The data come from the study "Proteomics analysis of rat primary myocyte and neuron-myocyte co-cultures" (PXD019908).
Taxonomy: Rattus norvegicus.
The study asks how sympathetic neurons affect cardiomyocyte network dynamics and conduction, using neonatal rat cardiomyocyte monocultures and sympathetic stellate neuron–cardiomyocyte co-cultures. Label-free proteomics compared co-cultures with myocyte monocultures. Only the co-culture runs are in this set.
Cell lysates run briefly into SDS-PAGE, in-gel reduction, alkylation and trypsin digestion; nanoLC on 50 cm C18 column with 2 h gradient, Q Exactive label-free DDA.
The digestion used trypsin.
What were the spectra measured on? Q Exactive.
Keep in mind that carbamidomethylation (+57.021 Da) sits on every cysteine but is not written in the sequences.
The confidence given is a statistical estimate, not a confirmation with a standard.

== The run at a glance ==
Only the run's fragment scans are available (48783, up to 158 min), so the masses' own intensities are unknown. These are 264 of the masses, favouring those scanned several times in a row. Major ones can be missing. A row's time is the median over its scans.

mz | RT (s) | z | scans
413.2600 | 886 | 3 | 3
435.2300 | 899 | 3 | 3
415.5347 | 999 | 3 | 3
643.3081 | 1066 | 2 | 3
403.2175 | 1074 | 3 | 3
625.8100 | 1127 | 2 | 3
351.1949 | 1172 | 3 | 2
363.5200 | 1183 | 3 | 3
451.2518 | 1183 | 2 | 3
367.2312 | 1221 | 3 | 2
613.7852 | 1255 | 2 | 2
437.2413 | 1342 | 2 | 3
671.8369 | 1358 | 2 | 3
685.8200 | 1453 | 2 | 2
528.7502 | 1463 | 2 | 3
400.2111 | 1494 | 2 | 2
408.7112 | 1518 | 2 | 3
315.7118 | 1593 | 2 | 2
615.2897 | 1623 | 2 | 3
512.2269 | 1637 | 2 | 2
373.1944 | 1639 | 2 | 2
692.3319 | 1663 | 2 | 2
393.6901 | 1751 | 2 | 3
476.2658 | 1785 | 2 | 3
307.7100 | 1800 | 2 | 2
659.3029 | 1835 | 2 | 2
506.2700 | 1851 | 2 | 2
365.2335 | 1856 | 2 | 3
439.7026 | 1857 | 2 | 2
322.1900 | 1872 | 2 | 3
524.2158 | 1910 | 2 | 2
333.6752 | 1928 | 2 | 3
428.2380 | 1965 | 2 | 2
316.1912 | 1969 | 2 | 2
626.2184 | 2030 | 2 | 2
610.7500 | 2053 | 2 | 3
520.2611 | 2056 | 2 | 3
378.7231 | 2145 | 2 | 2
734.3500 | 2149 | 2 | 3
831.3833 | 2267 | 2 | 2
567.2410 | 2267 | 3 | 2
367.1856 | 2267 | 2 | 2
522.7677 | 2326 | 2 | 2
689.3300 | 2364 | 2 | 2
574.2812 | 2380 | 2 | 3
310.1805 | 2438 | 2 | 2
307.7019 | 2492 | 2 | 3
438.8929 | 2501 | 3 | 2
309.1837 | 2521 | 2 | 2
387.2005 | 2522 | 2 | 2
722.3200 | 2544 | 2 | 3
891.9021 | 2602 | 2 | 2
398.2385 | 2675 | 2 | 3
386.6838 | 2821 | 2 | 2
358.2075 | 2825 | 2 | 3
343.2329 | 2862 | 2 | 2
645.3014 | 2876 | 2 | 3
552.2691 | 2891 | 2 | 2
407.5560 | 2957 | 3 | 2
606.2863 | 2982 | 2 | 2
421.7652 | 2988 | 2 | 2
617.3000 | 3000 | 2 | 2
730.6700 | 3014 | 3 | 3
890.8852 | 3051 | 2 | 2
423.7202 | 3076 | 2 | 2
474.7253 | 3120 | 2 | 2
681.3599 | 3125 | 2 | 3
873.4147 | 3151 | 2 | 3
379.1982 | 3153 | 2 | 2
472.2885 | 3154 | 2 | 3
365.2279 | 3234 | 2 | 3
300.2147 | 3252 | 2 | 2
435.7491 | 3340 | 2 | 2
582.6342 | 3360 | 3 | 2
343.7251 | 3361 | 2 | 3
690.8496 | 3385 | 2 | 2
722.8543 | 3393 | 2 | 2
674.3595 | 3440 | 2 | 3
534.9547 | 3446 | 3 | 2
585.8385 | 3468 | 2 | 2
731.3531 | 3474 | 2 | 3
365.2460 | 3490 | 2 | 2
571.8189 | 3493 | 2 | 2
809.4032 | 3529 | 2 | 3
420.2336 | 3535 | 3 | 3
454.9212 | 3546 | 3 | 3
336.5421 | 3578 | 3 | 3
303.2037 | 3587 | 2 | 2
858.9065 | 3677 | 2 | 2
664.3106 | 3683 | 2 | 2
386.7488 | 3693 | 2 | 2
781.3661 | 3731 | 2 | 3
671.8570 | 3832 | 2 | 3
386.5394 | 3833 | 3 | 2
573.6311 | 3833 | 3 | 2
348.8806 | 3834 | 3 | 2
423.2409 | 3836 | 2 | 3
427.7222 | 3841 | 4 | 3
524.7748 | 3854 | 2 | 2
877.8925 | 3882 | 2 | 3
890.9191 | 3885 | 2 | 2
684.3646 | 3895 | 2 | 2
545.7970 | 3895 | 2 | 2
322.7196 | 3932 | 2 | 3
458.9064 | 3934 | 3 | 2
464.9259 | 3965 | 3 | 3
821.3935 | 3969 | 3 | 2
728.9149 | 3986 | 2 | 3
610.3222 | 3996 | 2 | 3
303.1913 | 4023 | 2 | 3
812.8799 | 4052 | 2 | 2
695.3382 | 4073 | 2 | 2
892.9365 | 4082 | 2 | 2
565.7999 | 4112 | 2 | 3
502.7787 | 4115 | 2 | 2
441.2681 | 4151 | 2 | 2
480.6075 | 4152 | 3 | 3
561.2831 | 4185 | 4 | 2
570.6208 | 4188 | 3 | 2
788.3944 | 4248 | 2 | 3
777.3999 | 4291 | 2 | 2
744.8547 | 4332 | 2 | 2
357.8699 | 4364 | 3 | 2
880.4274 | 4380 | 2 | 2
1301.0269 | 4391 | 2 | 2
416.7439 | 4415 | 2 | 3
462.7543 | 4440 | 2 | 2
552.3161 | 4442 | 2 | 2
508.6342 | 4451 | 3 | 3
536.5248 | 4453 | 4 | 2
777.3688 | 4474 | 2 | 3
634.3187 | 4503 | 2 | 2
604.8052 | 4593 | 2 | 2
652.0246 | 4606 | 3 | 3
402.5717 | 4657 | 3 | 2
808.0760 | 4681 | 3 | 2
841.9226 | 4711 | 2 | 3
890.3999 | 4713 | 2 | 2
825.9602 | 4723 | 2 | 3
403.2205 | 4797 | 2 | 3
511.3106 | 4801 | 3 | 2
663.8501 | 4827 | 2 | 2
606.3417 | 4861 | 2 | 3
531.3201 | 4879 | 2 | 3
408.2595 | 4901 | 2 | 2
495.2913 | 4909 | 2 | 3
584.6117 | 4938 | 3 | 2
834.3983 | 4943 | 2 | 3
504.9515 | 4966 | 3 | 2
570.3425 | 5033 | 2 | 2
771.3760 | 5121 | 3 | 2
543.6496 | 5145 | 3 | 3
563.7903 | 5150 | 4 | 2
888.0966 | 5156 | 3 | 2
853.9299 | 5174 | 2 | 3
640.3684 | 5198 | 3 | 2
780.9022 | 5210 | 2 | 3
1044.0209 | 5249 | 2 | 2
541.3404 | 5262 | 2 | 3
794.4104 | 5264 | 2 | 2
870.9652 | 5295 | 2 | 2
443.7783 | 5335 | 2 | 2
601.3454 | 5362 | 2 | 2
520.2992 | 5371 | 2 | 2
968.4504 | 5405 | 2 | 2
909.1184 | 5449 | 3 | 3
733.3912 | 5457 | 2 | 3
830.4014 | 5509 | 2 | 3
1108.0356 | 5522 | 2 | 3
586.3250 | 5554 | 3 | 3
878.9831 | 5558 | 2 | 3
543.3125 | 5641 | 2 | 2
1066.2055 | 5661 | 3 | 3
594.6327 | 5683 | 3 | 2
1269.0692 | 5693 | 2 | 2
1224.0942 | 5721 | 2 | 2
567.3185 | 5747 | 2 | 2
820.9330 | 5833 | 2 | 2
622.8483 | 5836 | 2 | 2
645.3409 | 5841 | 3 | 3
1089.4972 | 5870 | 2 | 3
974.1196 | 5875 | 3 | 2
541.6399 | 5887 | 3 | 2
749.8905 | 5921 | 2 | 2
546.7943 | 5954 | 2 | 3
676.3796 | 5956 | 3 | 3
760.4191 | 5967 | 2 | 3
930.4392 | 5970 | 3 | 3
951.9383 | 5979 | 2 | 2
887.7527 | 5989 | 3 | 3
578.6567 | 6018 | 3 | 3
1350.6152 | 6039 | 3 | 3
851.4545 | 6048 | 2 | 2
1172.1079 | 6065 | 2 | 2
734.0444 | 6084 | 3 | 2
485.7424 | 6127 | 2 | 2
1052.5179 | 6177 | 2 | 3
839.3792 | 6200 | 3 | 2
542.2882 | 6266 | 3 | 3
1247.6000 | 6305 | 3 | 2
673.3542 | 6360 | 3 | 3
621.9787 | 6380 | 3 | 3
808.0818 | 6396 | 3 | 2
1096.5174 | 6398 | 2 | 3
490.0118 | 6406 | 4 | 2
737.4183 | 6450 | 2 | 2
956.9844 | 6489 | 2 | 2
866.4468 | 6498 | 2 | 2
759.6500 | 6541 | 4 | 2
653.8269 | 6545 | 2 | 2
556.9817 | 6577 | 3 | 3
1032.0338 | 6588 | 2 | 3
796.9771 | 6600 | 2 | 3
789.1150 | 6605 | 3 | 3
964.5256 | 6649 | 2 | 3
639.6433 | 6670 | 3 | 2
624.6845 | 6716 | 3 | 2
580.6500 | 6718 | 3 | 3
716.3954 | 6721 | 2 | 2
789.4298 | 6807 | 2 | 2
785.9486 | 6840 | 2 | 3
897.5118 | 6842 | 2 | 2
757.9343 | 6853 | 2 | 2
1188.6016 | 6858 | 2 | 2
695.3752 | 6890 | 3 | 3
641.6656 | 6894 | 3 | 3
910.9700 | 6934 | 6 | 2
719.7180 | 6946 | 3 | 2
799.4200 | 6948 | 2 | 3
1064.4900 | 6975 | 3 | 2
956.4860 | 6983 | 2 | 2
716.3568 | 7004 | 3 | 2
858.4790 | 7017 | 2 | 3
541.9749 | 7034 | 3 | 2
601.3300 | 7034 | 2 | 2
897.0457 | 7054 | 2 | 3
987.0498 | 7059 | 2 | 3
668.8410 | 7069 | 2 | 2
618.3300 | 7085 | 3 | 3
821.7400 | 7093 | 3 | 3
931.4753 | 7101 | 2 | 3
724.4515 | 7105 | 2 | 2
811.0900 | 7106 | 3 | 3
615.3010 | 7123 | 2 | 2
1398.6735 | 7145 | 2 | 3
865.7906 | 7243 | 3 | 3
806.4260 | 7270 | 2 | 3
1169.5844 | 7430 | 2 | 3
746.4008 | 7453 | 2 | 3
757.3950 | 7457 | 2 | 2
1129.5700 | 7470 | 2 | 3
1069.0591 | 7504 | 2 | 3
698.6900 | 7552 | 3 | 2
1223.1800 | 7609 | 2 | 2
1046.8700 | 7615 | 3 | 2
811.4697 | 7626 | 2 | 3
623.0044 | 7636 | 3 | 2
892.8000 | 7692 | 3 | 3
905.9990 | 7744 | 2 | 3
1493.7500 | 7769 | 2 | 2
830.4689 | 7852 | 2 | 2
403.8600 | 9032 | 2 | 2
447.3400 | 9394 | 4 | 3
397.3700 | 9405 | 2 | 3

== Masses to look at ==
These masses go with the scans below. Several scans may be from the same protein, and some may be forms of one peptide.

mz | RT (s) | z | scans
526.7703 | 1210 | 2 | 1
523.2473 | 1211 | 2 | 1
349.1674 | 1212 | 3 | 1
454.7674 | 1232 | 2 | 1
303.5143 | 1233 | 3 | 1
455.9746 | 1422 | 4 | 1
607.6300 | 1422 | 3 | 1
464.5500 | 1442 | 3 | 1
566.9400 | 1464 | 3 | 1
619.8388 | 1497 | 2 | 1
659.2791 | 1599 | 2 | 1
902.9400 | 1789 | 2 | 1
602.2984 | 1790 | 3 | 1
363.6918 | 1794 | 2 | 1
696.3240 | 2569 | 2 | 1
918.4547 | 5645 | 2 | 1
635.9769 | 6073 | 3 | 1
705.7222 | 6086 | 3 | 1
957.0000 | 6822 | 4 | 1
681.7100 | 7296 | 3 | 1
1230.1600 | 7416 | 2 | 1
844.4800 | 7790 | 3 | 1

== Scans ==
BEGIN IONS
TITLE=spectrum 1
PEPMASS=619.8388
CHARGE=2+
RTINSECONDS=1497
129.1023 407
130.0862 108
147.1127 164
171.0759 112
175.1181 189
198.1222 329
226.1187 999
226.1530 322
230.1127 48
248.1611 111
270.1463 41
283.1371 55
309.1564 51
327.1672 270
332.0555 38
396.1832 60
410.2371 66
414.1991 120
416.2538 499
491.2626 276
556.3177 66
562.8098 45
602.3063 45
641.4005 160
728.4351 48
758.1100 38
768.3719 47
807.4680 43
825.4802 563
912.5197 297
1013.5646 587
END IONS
Possible identities:
- PQTSPSPKPATK 99%
Protein: Adenylyl cyclase-associated protein 1 (Cap1, Q08163)
Labelled peaks: [(226.1187, "b(2)"), (1013.5646, "y(10)"), (825.4802, "y(8)"), (416.2538, "y(4)"), (129.1023, "y(1)-H2O"), (198.1222, "a(2)"), (912.5197, "y(9)"), (327.1672, "b(3)"), (147.1127, "y(1)"), (641.4005, "y(6)"), (414.1991, "b(4)"), (248.1611, "y(2)"), (130.0862, "y(1)-NH3"), (396.1832, "b(4)-H2O"), (309.1564, "b(3)-H2O"), (230.1127, "int. QT"), (728.4351, "y(7)"), (562.8098, "y(11)-NH3^2"), (807.4680, "y(8)-H2O"), (270.1463, "int. PAT")]

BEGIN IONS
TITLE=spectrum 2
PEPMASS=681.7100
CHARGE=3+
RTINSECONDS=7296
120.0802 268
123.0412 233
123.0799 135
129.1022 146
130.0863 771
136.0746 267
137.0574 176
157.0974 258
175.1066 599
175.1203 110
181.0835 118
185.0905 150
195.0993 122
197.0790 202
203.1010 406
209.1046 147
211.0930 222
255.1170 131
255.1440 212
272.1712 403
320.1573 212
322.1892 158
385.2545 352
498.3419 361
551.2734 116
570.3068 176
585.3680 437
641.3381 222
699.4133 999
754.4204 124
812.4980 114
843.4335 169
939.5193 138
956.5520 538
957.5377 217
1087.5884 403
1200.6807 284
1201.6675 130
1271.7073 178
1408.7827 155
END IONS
Possible identities:
- TTGYVIHAIMGSINSILPR 90%
Protein: Very-long-chain 3-oxoacyl-CoA reductase (Hsd17b12, Q6P7R8)
Labelled peaks: [(699.4133, "y(6)"), (175.1066, "a(2)"), (956.5520, "y(9)"), (585.3680, "y(5)"), (203.1010, "b(2)"), (1087.5884, "y(10)"), (272.1712, "y(2)"), (498.3419, "y(4)"), (385.2545, "y(3)"), (1200.6807, "y(11)"), (136.0746, "immonium Y"), (320.1573, "int. GYV"), (255.1440, "y(2)-NH3"), (1271.7073, "y(12)"), (843.4335, "b(8)"), (322.1892, "int. IHA"), (1408.7827, "y(13)"), (185.0905, "b(2)-H2O"), (209.1046, "int. HA"), (939.5193, "y(9)-NH3"), (812.4980, "y(7)"), (175.1203, "y(1)")]

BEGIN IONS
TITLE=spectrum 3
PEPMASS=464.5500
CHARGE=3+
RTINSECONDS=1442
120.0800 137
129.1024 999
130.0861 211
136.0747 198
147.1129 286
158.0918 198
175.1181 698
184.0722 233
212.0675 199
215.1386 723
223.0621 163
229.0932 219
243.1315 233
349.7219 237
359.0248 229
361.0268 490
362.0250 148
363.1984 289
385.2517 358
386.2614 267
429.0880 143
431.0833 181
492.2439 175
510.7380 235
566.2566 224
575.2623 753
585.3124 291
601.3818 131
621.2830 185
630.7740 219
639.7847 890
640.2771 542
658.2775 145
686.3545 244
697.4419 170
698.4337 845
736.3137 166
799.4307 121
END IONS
Possible identities:
- LEEQRDEETSR 99%
Protein: Unconventional myosin-XVIIIa (Myo18a, D3ZFD0)
Labelled peaks: [(639.7847, "y(10)^2"), (575.2623, "y(9)^2"), (215.1386, "a(2)"), (175.1181, "y(1)"), (363.1984, "y(3)"), (510.7380, "y(8)^2"), (243.1315, "b(2)"), (566.2566, "y(9)-H2O^2"), (630.7740, "y(10)-H2O^2"), (158.0918, "y(1)-NH3"), (621.2830, "y(5)"), (492.2439, "y(4)"), (736.3137, "y(6)")]

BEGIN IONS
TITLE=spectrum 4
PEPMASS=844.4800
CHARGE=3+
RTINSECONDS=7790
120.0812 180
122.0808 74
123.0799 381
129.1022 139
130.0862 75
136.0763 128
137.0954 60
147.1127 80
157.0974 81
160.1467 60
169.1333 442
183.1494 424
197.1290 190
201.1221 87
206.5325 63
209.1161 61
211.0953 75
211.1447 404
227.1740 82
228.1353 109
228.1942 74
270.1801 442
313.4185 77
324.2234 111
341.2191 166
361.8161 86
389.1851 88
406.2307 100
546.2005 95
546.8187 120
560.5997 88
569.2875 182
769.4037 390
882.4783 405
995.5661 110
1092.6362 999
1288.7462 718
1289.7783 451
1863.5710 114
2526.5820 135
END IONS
Possible identities:
- GVILNISSASGMLPVPLLTVYSATK 90%
Protein: Very-long-chain 3-oxoacyl-CoA reductase (Hsd17b12, Q6P7R8)
Labelled peaks: [(1092.6362, "y(10)"), (1288.7462, "y(12)"), (169.1333, "int. PV-CO"), (270.1801, "b(3)"), (183.1494, "int. LP-CO"), (882.4783, "y(8)"), (211.1447, "int. LP"), (769.4037, "y(7)"), (197.1290, "int. PV"), (569.2875, "y(5)"), (341.2191, "int. ILN"), (129.1022, "a(2)"), (136.0763, "immonium Y"), (546.8187, "y(10)^2"), (995.5661, "y(9)"), (228.1353, "int. LN"), (406.2307, "y(4)"), (389.1851, "int. SGML"), (201.1221, "int. IS"), (227.1740, "int. IL"), (157.0974, "b(2)"), (147.1127, "y(1)"), (130.0862, "y(1)-NH3")]

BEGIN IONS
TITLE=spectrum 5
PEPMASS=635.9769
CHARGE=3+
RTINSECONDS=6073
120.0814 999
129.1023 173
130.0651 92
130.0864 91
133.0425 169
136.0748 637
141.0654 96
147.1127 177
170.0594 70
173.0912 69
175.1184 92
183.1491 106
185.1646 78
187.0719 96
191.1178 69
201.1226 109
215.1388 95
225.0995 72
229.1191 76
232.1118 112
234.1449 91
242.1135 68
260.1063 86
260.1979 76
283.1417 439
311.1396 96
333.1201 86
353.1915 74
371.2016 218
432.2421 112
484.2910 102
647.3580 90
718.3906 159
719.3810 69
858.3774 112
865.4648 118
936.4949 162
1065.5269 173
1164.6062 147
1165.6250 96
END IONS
Possible identities:
- FYTACVVEAFAYLHSK 99%
Protein: cGMP-dependent protein kinase (AABR07006724.1, A0ABK0M8L4)
Labelled peaks: [(120.0814, "immonium F"), (136.0748, "immonium Y"), (283.1417, "a(2)"), (371.2016, "y(3)"), (147.1127, "y(1)"), (129.1023, "y(1)-H2O"), (1065.5269, "y(9)"), (133.0425, "immonium C(cam)"), (936.4949, "y(8)"), (718.3906, "y(6)"), (1164.6062, "y(10)"), (865.4648, "y(7)"), (232.1118, "int. CV-CO"), (201.1226, "int. VE-CO"), (484.2910, "y(4)"), (311.1396, "b(2)"), (234.1449, "y(2)"), (130.0864, "y(1)-NH3"), (647.3580, "y(5)"), (260.1063, "int. CV"), (333.1201, "int. TAC"), (229.1191, "int. VE"), (353.1915, "y(3)-H2O"), (225.0995, "int. HS"), (173.0912, "int. TA")]

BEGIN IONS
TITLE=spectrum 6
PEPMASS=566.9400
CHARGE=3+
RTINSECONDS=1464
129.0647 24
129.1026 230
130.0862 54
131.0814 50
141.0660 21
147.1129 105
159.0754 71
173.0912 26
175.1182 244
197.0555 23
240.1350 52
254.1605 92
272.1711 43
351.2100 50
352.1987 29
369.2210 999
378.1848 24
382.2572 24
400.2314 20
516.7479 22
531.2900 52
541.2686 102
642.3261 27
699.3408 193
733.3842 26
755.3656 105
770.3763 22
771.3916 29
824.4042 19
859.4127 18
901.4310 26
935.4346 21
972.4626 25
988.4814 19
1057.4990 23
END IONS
Possible identities:
- RPKEEDSSAGTGDPPR 99%
Protein: Ubiquitin carboxyl-terminal hydrolase (Usp5, A6ILL7)
Labelled peaks: [(369.2210, "y(3)"), (175.1182, "y(1)"), (699.3408, "y(7)"), (755.3656, "b(6)"), (541.2686, "y(5)"), (254.1605, "b(2)"), (159.0754, "int. SA"), (351.2100, "y(3)-H2O"), (131.0814, "int. SA-CO"), (272.1711, "y(2)"), (352.1987, "y(3)-NH3"), (642.3261, "y(6)"), (378.1848, "b(6)^2"), (129.0647, "int. AG"), (382.2572, "b(3)"), (1057.4990, "b(10)"), (770.3763, "y(8)"), (141.0660, "int. SA-H2O")]

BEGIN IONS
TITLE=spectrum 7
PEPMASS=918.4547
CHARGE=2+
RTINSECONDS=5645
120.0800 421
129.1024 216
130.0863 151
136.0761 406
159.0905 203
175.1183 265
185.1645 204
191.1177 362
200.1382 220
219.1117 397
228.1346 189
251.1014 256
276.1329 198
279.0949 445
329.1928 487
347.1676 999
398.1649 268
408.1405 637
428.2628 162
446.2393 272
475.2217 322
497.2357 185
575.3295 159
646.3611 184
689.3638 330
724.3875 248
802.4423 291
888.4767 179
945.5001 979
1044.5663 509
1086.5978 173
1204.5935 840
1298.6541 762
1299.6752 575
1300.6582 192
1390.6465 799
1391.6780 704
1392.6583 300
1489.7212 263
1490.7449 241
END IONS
Possible identities:
- AFQVWCVGNQAFVGPR 99%
Protein: Very-long-chain 3-oxoacyl-CoA reductase (Hsd17b12, Q6P7R8)
Labelled peaks: [(347.1676, "b(3)"), (945.5001, "y(9)"), (1204.5935, "y(11)"), (1390.6465, "y(12)"), (1044.5663, "y(10)"), (329.1928, "y(3)"), (120.0800, "immonium F"), (219.1117, "b(2)"), (191.1177, "a(2)"), (446.2393, "b(4)"), (175.1183, "y(1)"), (1489.7212, "y(13)"), (200.1382, "int. QV-CO"), (159.0905, "immonium W"), (276.1329, "int. FQ"), (228.1346, "int. QV"), (646.3611, "y(6)"), (888.4767, "y(8)"), (428.2628, "y(4)"), (575.3295, "y(5)")]

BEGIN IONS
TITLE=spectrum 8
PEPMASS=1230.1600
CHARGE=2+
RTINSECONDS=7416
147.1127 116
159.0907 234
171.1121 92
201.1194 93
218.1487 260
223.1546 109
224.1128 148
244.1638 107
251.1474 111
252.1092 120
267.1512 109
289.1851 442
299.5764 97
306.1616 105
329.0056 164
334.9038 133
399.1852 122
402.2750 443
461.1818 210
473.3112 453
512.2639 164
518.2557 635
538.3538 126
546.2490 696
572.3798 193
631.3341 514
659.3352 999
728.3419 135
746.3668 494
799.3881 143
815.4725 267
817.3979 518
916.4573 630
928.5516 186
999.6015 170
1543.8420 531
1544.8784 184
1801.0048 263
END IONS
Possible identities:
- FFNHLSAVSESIQALGWVALAAK 99%
Protein: Adenylyl cyclase-associated protein 1 (Cap1, Q08163)
Labelled peaks: [(659.3352, "b(5)"), (546.2490, "b(4)"), (518.2557, "a(4)"), (916.4573, "b(8)"), (1543.8420, "y(15)"), (817.3979, "b(7)"), (631.3341, "a(5)"), (746.3668, "b(6)"), (473.3112, "y(5)"), (402.2750, "y(4)"), (289.1851, "y(3)"), (815.4725, "y(8)"), (1801.0048, "y(18)"), (218.1487, "y(2)"), (159.0907, "immonium W"), (572.3798, "y(6)"), (928.5516, "y(9)"), (999.6015, "y(10)"), (512.2639, "int. FNHL"), (224.1128, "int. NH-CO"), (799.3881, "b(7)-H2O"), (728.3419, "b(6)-H2O"), (252.1092, "int. NH"), (147.1127, "y(1)"), (267.1512, "a(2)"), (201.1194, "y(2)-NH3"), (171.1121, "int. AV")]

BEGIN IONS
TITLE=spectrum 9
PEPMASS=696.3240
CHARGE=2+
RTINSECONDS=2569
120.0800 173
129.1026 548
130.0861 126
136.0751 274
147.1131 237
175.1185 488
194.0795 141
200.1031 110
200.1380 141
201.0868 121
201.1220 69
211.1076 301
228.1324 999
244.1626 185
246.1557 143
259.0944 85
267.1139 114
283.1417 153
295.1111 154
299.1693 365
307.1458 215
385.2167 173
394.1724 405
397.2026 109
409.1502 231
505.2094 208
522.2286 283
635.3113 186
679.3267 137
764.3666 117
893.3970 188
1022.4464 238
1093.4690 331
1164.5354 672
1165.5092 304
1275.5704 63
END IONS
Possible identities:
- VQAAEEELQSCK 99%
Protein: Golgin subfamily A member 4 (Golga4, Q5U4E6)
Labelled peaks: [(228.1324, "b(2)"), (1164.5354, "y(10)"), (129.1026, "y(1)-H2O"), (394.1724, "y(3)"), (299.1693, "b(3)"), (1093.4690, "y(9)"), (211.1076, "b(2)-NH3"), (522.2286, "y(4)"), (1022.4464, "y(8)"), (147.1131, "y(1)"), (307.1458, "y(2)"), (505.2094, "y(4)-NH3"), (893.3970, "y(7)"), (635.3113, "y(5)"), (200.1380, "a(2)"), (130.0861, "y(1)-NH3"), (201.0868, "int. AE"), (764.3666, "y(6)"), (200.1031, "int. QA"), (1275.5704, "y(11)-NH3")]

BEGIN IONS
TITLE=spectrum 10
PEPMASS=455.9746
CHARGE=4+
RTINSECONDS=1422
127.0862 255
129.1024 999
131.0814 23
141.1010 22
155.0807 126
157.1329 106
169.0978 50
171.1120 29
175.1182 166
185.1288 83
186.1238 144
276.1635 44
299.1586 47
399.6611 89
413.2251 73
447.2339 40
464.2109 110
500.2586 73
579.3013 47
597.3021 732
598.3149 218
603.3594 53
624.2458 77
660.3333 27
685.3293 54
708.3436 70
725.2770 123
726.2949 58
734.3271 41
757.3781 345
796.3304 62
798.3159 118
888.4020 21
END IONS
Possible identities:
- GKPTSHM(+15.99)NNLQPSHTR 90%
Protein: a variant or close relative of NADH-ubiquinone oxidoreductase chain 4 (Mt-nd4, P05508)
Labelled peaks: [(597.3021, "y(5)"), (175.1182, "y(1)"), (186.1238, "b(2)"), (500.2586, "y(4)"), (413.2251, "y(3)"), (708.3436, "y(6)-NH3"), (169.0978, "b(2)-NH3"), (579.3013, "y(5)-H2O"), (299.1586, "y(5)^2"), (276.1635, "y(2)")]

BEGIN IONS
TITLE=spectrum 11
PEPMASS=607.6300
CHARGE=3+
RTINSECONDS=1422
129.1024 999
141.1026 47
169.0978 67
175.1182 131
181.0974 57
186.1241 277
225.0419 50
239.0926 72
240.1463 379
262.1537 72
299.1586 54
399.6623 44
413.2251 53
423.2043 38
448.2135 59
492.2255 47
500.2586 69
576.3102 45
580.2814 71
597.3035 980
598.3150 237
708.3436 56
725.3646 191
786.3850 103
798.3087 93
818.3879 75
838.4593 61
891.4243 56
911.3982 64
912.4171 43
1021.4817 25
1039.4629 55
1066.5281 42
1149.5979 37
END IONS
Same neutral mass as scan 10, at another charge and at about the same time. The peaks in common include that scan's b(2), y(1), y(3), y(4), y(5) and y(5)^2.
Possible identities:
- GKPTSHM(+15.99)NNLQPSHTR 99%
Protein: a variant or close relative of NADH-ubiquinone oxidoreductase chain 4 (Mt-nd4, P05508)
Labelled peaks: [(597.3035, "y(5)"), (186.1241, "b(2)"), (725.3646, "y(6)"), (175.1182, "y(1)"), (786.3850, "y(14)-CH4SO^2"), (818.3879, "y(14)^2"), (580.2814, "y(5)-NH3"), (500.2586, "y(4)"), (169.0978, "b(2)-NH3"), (838.4593, "y(7)"), (708.3436, "y(6)-NH3"), (299.1586, "y(5)^2"), (413.2251, "y(3)"), (492.2255, "b(9)^2"), (1066.5281, "y(9)")]

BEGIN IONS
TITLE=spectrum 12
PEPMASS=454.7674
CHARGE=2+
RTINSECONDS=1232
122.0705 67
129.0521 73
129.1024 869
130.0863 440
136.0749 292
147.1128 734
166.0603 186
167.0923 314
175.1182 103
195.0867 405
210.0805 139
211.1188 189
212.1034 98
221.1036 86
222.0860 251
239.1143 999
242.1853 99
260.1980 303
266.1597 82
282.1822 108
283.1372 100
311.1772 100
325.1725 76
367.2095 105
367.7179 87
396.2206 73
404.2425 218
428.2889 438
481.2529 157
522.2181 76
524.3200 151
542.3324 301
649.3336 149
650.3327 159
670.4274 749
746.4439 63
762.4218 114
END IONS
Possible identities:
- THKNPALK 99%
Protein: Adenylyl cyclase-associated protein 1 (Cap1, Q08163)
Labelled peaks: [(239.1143, "b(2)"), (129.1024, "y(1)-H2O"), (670.4274, "y(6)"), (147.1128, "y(1)"), (130.0863, "y(1)-NH3"), (428.2889, "y(4)"), (260.1980, "y(2)"), (542.3324, "y(5)"), (404.2425, "y(7)^2"), (211.1188, "a(2)"), (481.2529, "b(4)"), (649.3336, "b(6)"), (762.4218, "b(7)"), (282.1822, "int. PAL"), (367.2095, "b(3)"), (242.1853, "y(2)-H2O"), (212.1034, "int. NP"), (221.1036, "b(2)-H2O"), (266.1597, "int. HK"), (325.1725, "b(6)^2")]

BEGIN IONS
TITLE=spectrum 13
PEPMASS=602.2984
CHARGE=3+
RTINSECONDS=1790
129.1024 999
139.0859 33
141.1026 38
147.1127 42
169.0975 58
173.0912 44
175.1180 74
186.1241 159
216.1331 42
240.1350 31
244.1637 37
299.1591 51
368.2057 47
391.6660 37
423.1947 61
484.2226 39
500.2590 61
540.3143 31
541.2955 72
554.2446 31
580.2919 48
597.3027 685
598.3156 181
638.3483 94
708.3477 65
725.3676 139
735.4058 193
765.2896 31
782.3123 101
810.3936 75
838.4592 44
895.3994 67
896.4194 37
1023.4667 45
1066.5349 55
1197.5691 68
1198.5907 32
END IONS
Against scan 11, this peptide measures about 15.99 Da lighter. Recurring here: that scan's b(2), y(1), y(4), y(5), y(5)^2, y(6), y(7) and y(9). Moved by the same mass, divided by the ion's charge: that scan's b(9)^2 to 484.2226, y(14)^2 to 810.3936.
Possible identities:
- GKPTSHMNNLQPSHTR 99%
Protein: a variant or close relative of NADH-ubiquinone oxidoreductase chain 4 (Mt-nd4, P05508)
Labelled peaks: [(597.3027, "y(5)"), (186.1241, "b(2)"), (725.3676, "y(6)"), (810.3936, "y(14)^2"), (175.1180, "y(1)"), (1197.5691, "y(10)"), (708.3477, "y(6)-NH3"), (423.1947, "int. PTSH"), (500.2590, "y(4)"), (169.0975, "b(2)-NH3"), (1066.5349, "y(9)"), (299.1591, "y(5)^2"), (580.2919, "y(5)-NH3"), (838.4592, "y(7)"), (484.2226, "b(9)^2")]

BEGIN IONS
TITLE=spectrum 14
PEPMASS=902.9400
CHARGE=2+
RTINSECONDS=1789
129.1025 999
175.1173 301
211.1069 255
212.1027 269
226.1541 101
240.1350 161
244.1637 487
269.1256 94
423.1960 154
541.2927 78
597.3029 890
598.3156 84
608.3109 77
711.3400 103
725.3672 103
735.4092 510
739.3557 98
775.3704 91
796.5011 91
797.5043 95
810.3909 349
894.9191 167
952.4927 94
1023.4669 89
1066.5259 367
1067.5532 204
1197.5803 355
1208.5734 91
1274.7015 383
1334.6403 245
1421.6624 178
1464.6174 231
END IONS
The same neutral mass as scan 13, at another charge and at about the same time. Recurring here: that scan's y(1), y(5), y(6), y(9), y(10) and y(14)^2.
Possible identities:
- GKPTSHMNNLQPSHTR 90%
Protein: a variant or close relative of NADH-ubiquinone oxidoreductase chain 4 (Mt-nd4, P05508)
Labelled peaks: [(597.3029, "y(5)"), (1066.5259, "y(9)"), (1197.5803, "y(10)"), (810.3909, "y(14)^2"), (175.1173, "y(1)"), (1334.6403, "y(11)"), (1421.6624, "y(12)"), (423.1960, "int. PTSH"), (711.3400, "y(12)^2"), (725.3672, "y(6)"), (226.1541, "int. KP"), (739.3557, "b(7)"), (952.4927, "y(8)"), (1208.5734, "b(11)"), (608.3109, "b(6)")]

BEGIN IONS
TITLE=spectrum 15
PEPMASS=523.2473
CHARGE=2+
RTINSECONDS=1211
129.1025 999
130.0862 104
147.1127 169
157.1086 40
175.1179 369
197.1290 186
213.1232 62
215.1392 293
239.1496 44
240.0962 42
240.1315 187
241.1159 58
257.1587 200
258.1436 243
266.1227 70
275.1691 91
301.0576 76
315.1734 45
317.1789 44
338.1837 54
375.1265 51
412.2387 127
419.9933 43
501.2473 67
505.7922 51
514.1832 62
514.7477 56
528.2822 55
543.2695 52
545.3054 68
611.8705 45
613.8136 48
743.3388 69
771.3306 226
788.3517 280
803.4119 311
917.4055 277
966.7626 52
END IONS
Possible identities:
- KENMMHQK 99%
Protein: NADH-ubiquinone oxidoreductase chain 4 (Mt-nd4, P05508)
Labelled peaks: [(129.1025, "y(1)-H2O"), (788.3517, "y(6)"), (917.4055, "y(7)"), (258.1436, "b(2)"), (771.3306, "b(6)"), (257.1587, "y(2)-H2O"), (240.1315, "b(2)-H2O"), (147.1127, "y(1)"), (130.0862, "y(1)-NH3"), (275.1691, "y(2)"), (241.1159, "b(2)-NH3"), (543.2695, "y(4)")]

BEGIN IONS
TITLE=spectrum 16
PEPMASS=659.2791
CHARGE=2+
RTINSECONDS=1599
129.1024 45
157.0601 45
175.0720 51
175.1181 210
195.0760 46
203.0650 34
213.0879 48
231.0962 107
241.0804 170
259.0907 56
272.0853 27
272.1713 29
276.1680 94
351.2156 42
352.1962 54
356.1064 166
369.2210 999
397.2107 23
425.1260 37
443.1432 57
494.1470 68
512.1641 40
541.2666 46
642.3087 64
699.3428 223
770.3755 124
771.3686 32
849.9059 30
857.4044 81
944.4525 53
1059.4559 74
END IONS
Relative to scan 6, the neutral mass is about 381.25 Da lighter. Recurring here: scan 6's y(1), y(2), y(3), y(5), y(7) and y(8).
Possible identities:
- EEDSSAGTGDPPR 99%
Protein: Ubiquitin carboxyl-terminal hydrolase (Usp5, A6ILL7)
Labelled peaks: [(369.2210, "y(3)"), (699.3428, "y(7)"), (175.1181, "y(1)"), (241.0804, "b(2)-H2O"), (356.1064, "b(3)-H2O"), (770.3755, "y(8)"), (231.0962, "a(2)"), (857.4044, "y(9)"), (1059.4559, "y(11)"), (642.3087, "y(6)"), (443.1432, "b(4)-H2O"), (259.0907, "b(2)"), (352.1962, "y(3)-NH3"), (944.4525, "y(10)"), (175.0720, "int. SS"), (541.2666, "y(5)"), (157.0601, "int. SS-H2O"), (203.0650, "int. DS"), (272.1713, "y(2)")]

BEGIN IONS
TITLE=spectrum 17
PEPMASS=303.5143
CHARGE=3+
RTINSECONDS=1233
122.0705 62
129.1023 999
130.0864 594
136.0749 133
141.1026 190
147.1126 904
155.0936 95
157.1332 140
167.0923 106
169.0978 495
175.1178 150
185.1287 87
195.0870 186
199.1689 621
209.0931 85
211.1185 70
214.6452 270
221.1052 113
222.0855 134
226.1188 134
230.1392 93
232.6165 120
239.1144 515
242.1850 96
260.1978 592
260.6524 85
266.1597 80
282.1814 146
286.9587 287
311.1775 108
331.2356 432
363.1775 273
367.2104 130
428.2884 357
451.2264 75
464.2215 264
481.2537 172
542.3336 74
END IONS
Same neutral mass as scan 12, in a different charge state and at about the same time. Recurring here: scan 12's b(2), b(3), b(4), y(1), y(2), y(4) and y(5).
Possible identities:
- THKNPALK 99%
Protein: Adenylyl cyclase-associated protein 1 (Cap1, Q08163)
Labelled peaks: [(129.1023, "y(1)-H2O"), (147.1126, "y(1)"), (130.0864, "y(1)-NH3"), (260.1978, "y(2)"), (239.1144, "b(2)"), (169.0978, "int. PA"), (331.2356, "y(3)"), (428.2884, "y(4)"), (214.6452, "y(4)^2"), (141.1026, "int. PA-CO"), (481.2537, "b(4)"), (282.1814, "int. PAL"), (157.1332, "int. AL-CO"), (367.2104, "b(3)"), (232.6165, "b(4)-NH3^2"), (221.1052, "b(2)-H2O"), (242.1850, "y(2)-H2O"), (185.1287, "int. AL"), (266.1597, "int. HK"), (542.3336, "y(5)"), (211.1185, "a(2)")]

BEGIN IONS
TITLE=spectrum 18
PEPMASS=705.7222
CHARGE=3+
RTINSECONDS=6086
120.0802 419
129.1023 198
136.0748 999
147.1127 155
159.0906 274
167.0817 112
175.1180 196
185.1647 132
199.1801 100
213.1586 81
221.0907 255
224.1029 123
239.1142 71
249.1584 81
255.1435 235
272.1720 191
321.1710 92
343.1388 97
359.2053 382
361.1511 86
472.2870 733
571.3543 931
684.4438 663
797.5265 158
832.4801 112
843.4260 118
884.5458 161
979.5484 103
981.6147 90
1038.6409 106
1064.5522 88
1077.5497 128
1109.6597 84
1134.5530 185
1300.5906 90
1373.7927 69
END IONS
Possible identities:
- YGASLLHTYAGPSLLVLSPR 99%
Protein: Unconventional myosin-XVIIIa (Myo18a, D3ZFD0)
Labelled peaks: [(136.0748, "immonium Y"), (571.3543, "y(5)"), (472.2870, "y(4)"), (684.4438, "y(6)"), (359.2053, "y(3)"), (221.0907, "b(2)"), (255.1435, "y(2)-NH3"), (175.1180, "y(1)"), (272.1720, "y(2)"), (1134.5530, "b(11)"), (884.5458, "y(8)"), (797.5265, "y(7)"), (185.1647, "int. LV-CO"), (1077.5497, "b(10)"), (843.4260, "b(8)"), (1038.6409, "y(10)"), (981.6147, "y(9)"), (361.1511, "b(4)-H2O"), (1109.6597, "y(11)"), (213.1586, "int. LV"), (239.1142, "int. HT"), (1373.7927, "y(13)")]

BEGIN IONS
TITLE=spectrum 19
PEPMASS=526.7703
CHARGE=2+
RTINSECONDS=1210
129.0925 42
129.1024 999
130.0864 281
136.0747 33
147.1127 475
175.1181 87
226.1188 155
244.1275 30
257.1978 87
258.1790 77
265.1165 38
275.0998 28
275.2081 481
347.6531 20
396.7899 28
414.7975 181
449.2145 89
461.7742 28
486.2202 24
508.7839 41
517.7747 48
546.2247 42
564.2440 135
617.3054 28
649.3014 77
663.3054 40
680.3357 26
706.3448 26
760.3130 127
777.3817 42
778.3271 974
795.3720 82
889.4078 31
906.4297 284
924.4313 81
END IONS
Possible identities:
- EYRDVDKK 98%
Protein: Adenylyl cyclase-associated protein 1 (Cap1, Q08163)
Labelled peaks: [(129.1024, "y(1)-H2O"), (778.3271, "b(6)"), (275.2081, "y(2)"), (147.1127, "y(1)"), (906.4297, "b(7)"), (130.0864, "y(1)-NH3"), (564.2440, "b(4)"), (449.2145, "b(3)"), (257.1978, "y(2)-H2O"), (258.1790, "y(2)-NH3"), (546.2247, "b(4)-H2O"), (663.3054, "b(5)"), (265.1165, "a(2)"), (136.0747, "immonium Y"), (889.4078, "b(7)-NH3"), (244.1275, "int. DK"), (275.0998, "b(2)-H2O")]

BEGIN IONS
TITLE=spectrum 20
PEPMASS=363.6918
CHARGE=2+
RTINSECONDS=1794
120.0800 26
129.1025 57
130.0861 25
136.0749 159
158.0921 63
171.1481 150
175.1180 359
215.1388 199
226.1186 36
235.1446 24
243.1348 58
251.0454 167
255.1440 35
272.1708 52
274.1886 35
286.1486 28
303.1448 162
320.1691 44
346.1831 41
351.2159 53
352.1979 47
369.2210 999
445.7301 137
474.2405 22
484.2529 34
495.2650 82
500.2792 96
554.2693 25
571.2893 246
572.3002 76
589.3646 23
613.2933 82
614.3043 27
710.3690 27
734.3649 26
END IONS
Possible identities:
- GPAPQEK 35%
Protein: Similar to Wasp-binding protein (Predicted) (RGD1561080_predicted, A6HIV5), if the peptide is right
Labelled peaks: [(572.3002, "y(5)"), (129.1025, "y(1)-H2O"), (226.1186, "b(3)"), (130.0861, "y(1)-NH3")]

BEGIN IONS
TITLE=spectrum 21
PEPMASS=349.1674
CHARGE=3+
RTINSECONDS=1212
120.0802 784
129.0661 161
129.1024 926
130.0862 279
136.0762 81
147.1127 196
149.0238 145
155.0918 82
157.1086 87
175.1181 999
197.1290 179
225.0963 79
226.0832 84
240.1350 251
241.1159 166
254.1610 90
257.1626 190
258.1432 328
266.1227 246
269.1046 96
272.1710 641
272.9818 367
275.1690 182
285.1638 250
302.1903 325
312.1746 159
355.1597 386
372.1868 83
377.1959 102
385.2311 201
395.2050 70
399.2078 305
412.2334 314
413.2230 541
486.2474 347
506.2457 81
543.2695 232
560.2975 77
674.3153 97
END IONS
The same neutral mass as scan 15, at another charge and at about the same time. Shared peaks include that scan's b(2), y(1), y(2) and y(4).
Possible identities:
- KENMMHQK 99%
Protein: NADH-ubiquinone oxidoreductase chain 4 (Mt-nd4, P05508)
Labelled peaks: [(129.1024, "y(1)-H2O"), (355.1597, "b(3)-NH3"), (258.1432, "b(2)"), (412.2334, "y(3)"), (130.0862, "y(1)-NH3"), (240.1350, "b(2)-H2O"), (543.2695, "y(4)"), (147.1127, "y(1)"), (257.1626, "y(2)-H2O"), (275.1690, "y(2)"), (241.1159, "b(2)-NH3"), (674.3153, "y(5)"), (372.1868, "b(3)"), (395.2050, "y(3)-NH3")]

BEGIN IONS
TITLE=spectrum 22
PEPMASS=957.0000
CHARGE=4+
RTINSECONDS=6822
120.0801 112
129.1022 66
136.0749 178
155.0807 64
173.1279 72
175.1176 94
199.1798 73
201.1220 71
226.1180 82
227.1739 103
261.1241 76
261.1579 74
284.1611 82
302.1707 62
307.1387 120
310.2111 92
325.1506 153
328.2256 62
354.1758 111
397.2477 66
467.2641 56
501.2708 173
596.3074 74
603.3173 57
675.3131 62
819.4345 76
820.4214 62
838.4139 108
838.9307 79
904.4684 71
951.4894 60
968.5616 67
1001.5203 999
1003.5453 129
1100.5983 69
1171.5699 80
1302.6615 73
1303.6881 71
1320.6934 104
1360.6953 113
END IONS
Possible identities:
- ILTFPQQLESYPGSTLFLLGGNSPYVPPSHHSAIR via the M+1 peak 90%
Protein: sn-1-specific diacylglycerol lipase ABHD11 (Abhd11, A0A8I6AS56)
Labelled peaks: [(1001.5203, "y(9)"), (136.0749, "immonium Y"), (501.2708, "y(9)^2"), (1360.6953, "y(12)"), (120.0801, "immonium F"), (354.1758, "int. PQQ"), (838.4139, "y(16)^2"), (1320.6934, "b(11)"), (227.1739, "b(2)"), (175.1176, "y(1)"), (310.2111, "b(3)-H2O"), (284.1611, "int. STL-H2O"), (226.1180, "int. PQ"), (261.1241, "int. YP"), (261.1579, "int. LF"), (1302.6615, "b(11)-H2O"), (199.1798, "a(2)"), (904.4684, "y(8)"), (1100.5983, "y(10)"), (155.0807, "int. PG"), (328.2256, "b(3)"), (302.1707, "int. STL"), (951.4894, "y(18)^2")]

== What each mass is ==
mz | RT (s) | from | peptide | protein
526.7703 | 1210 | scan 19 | EYRDVDKK | Cap1
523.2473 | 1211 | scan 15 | KENMMHQK | Mt-nd4
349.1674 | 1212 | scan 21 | KENMMHQK | Mt-nd4
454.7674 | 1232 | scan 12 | THKNPALK | Cap1
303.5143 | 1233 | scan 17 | THKNPALK | Cap1
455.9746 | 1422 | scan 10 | GKPTSHM(+15.99)NNLQPSHTR | a variant or close relative of Mt-nd4
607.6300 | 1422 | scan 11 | GKPTSHM(+15.99)NNLQPSHTR | a variant or close relative of Mt-nd4
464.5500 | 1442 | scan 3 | LEEQRDEETSR | Myo18a
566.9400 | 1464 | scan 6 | RPKEEDSSAGTGDPPR | Usp5
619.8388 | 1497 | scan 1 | PQTSPSPKPATK | Cap1
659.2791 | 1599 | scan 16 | EEDSSAGTGDPPR | Usp5
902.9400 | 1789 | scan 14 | GKPTSHMNNLQPSHTR | a variant or close relative of Mt-nd4
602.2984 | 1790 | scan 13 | GKPTSHMNNLQPSHTR | a variant or close relative of Mt-nd4
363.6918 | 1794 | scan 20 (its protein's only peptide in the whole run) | GPAPQEK (only a guess) | Similar to Wasp-binding protein (Predicted) (A6HIV5), if the peptide is right (rests on one peptide)
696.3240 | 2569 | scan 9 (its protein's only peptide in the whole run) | VQAAEEELQSCK | Golga4 (rests on one peptide)
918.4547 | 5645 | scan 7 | AFQVWCVGNQAFVGPR | Hsd17b12
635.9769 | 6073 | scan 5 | FYTACVVEAFAYLHSK | cGMP-dependent protein kinase (A0ABK0M8L4)
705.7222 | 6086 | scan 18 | YGASLLHTYAGPSLLVLSPR | Myo18a
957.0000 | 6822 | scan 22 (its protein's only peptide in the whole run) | ILTFPQQLESYPGSTLFLLGGNSPYVPPSHHSAIR via the M+1 peak | Abhd11 (rests on one peptide)
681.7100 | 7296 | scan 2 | TTGYVIHAIMGSINSILPR | Hsd17b12
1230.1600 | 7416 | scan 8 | FFNHLSAVSESIQALGWVALAAK | Cap1
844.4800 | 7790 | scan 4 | GVILNISSASGMLPVPLLTVYSATK | Hsd17b12

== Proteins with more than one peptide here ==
- Scans 1, 8, 12, 17 and 19: 4 peptides of Adenylyl cyclase-associated protein 1 (Cap1, Q08163). These scans cover residues 126-148, 170-177, 279-286 and 304-315 of its 474 residues.
- Scans 2, 4 and 7: 3 peptides of Very-long-chain 3-oxoacyl-CoA reductase (Hsd17b12, Q6P7R8). These scans cover residues 33-48, 182-206 and 269-287 of its 312 residues.
- Scans 3 and 18: 2 peptides of Unconventional myosin-XVIIIa (Myo18a, D3ZFD0). These scans cover residues 429-448 and 1170-1180 of its 2044 residues.
- Scans 6 and 16: 2 peptides of Ubiquitin carboxyl-terminal hydrolase (Usp5, A6ILL7). These scans cover residues 78-93 of its 858 residues.
- Scans 10, 11, 13, 14, 15 and 21: 2 peptides of NADH-ubiquinone oxidoreductase chain 4 (Mt-nd4, P05508) or of its close relatives.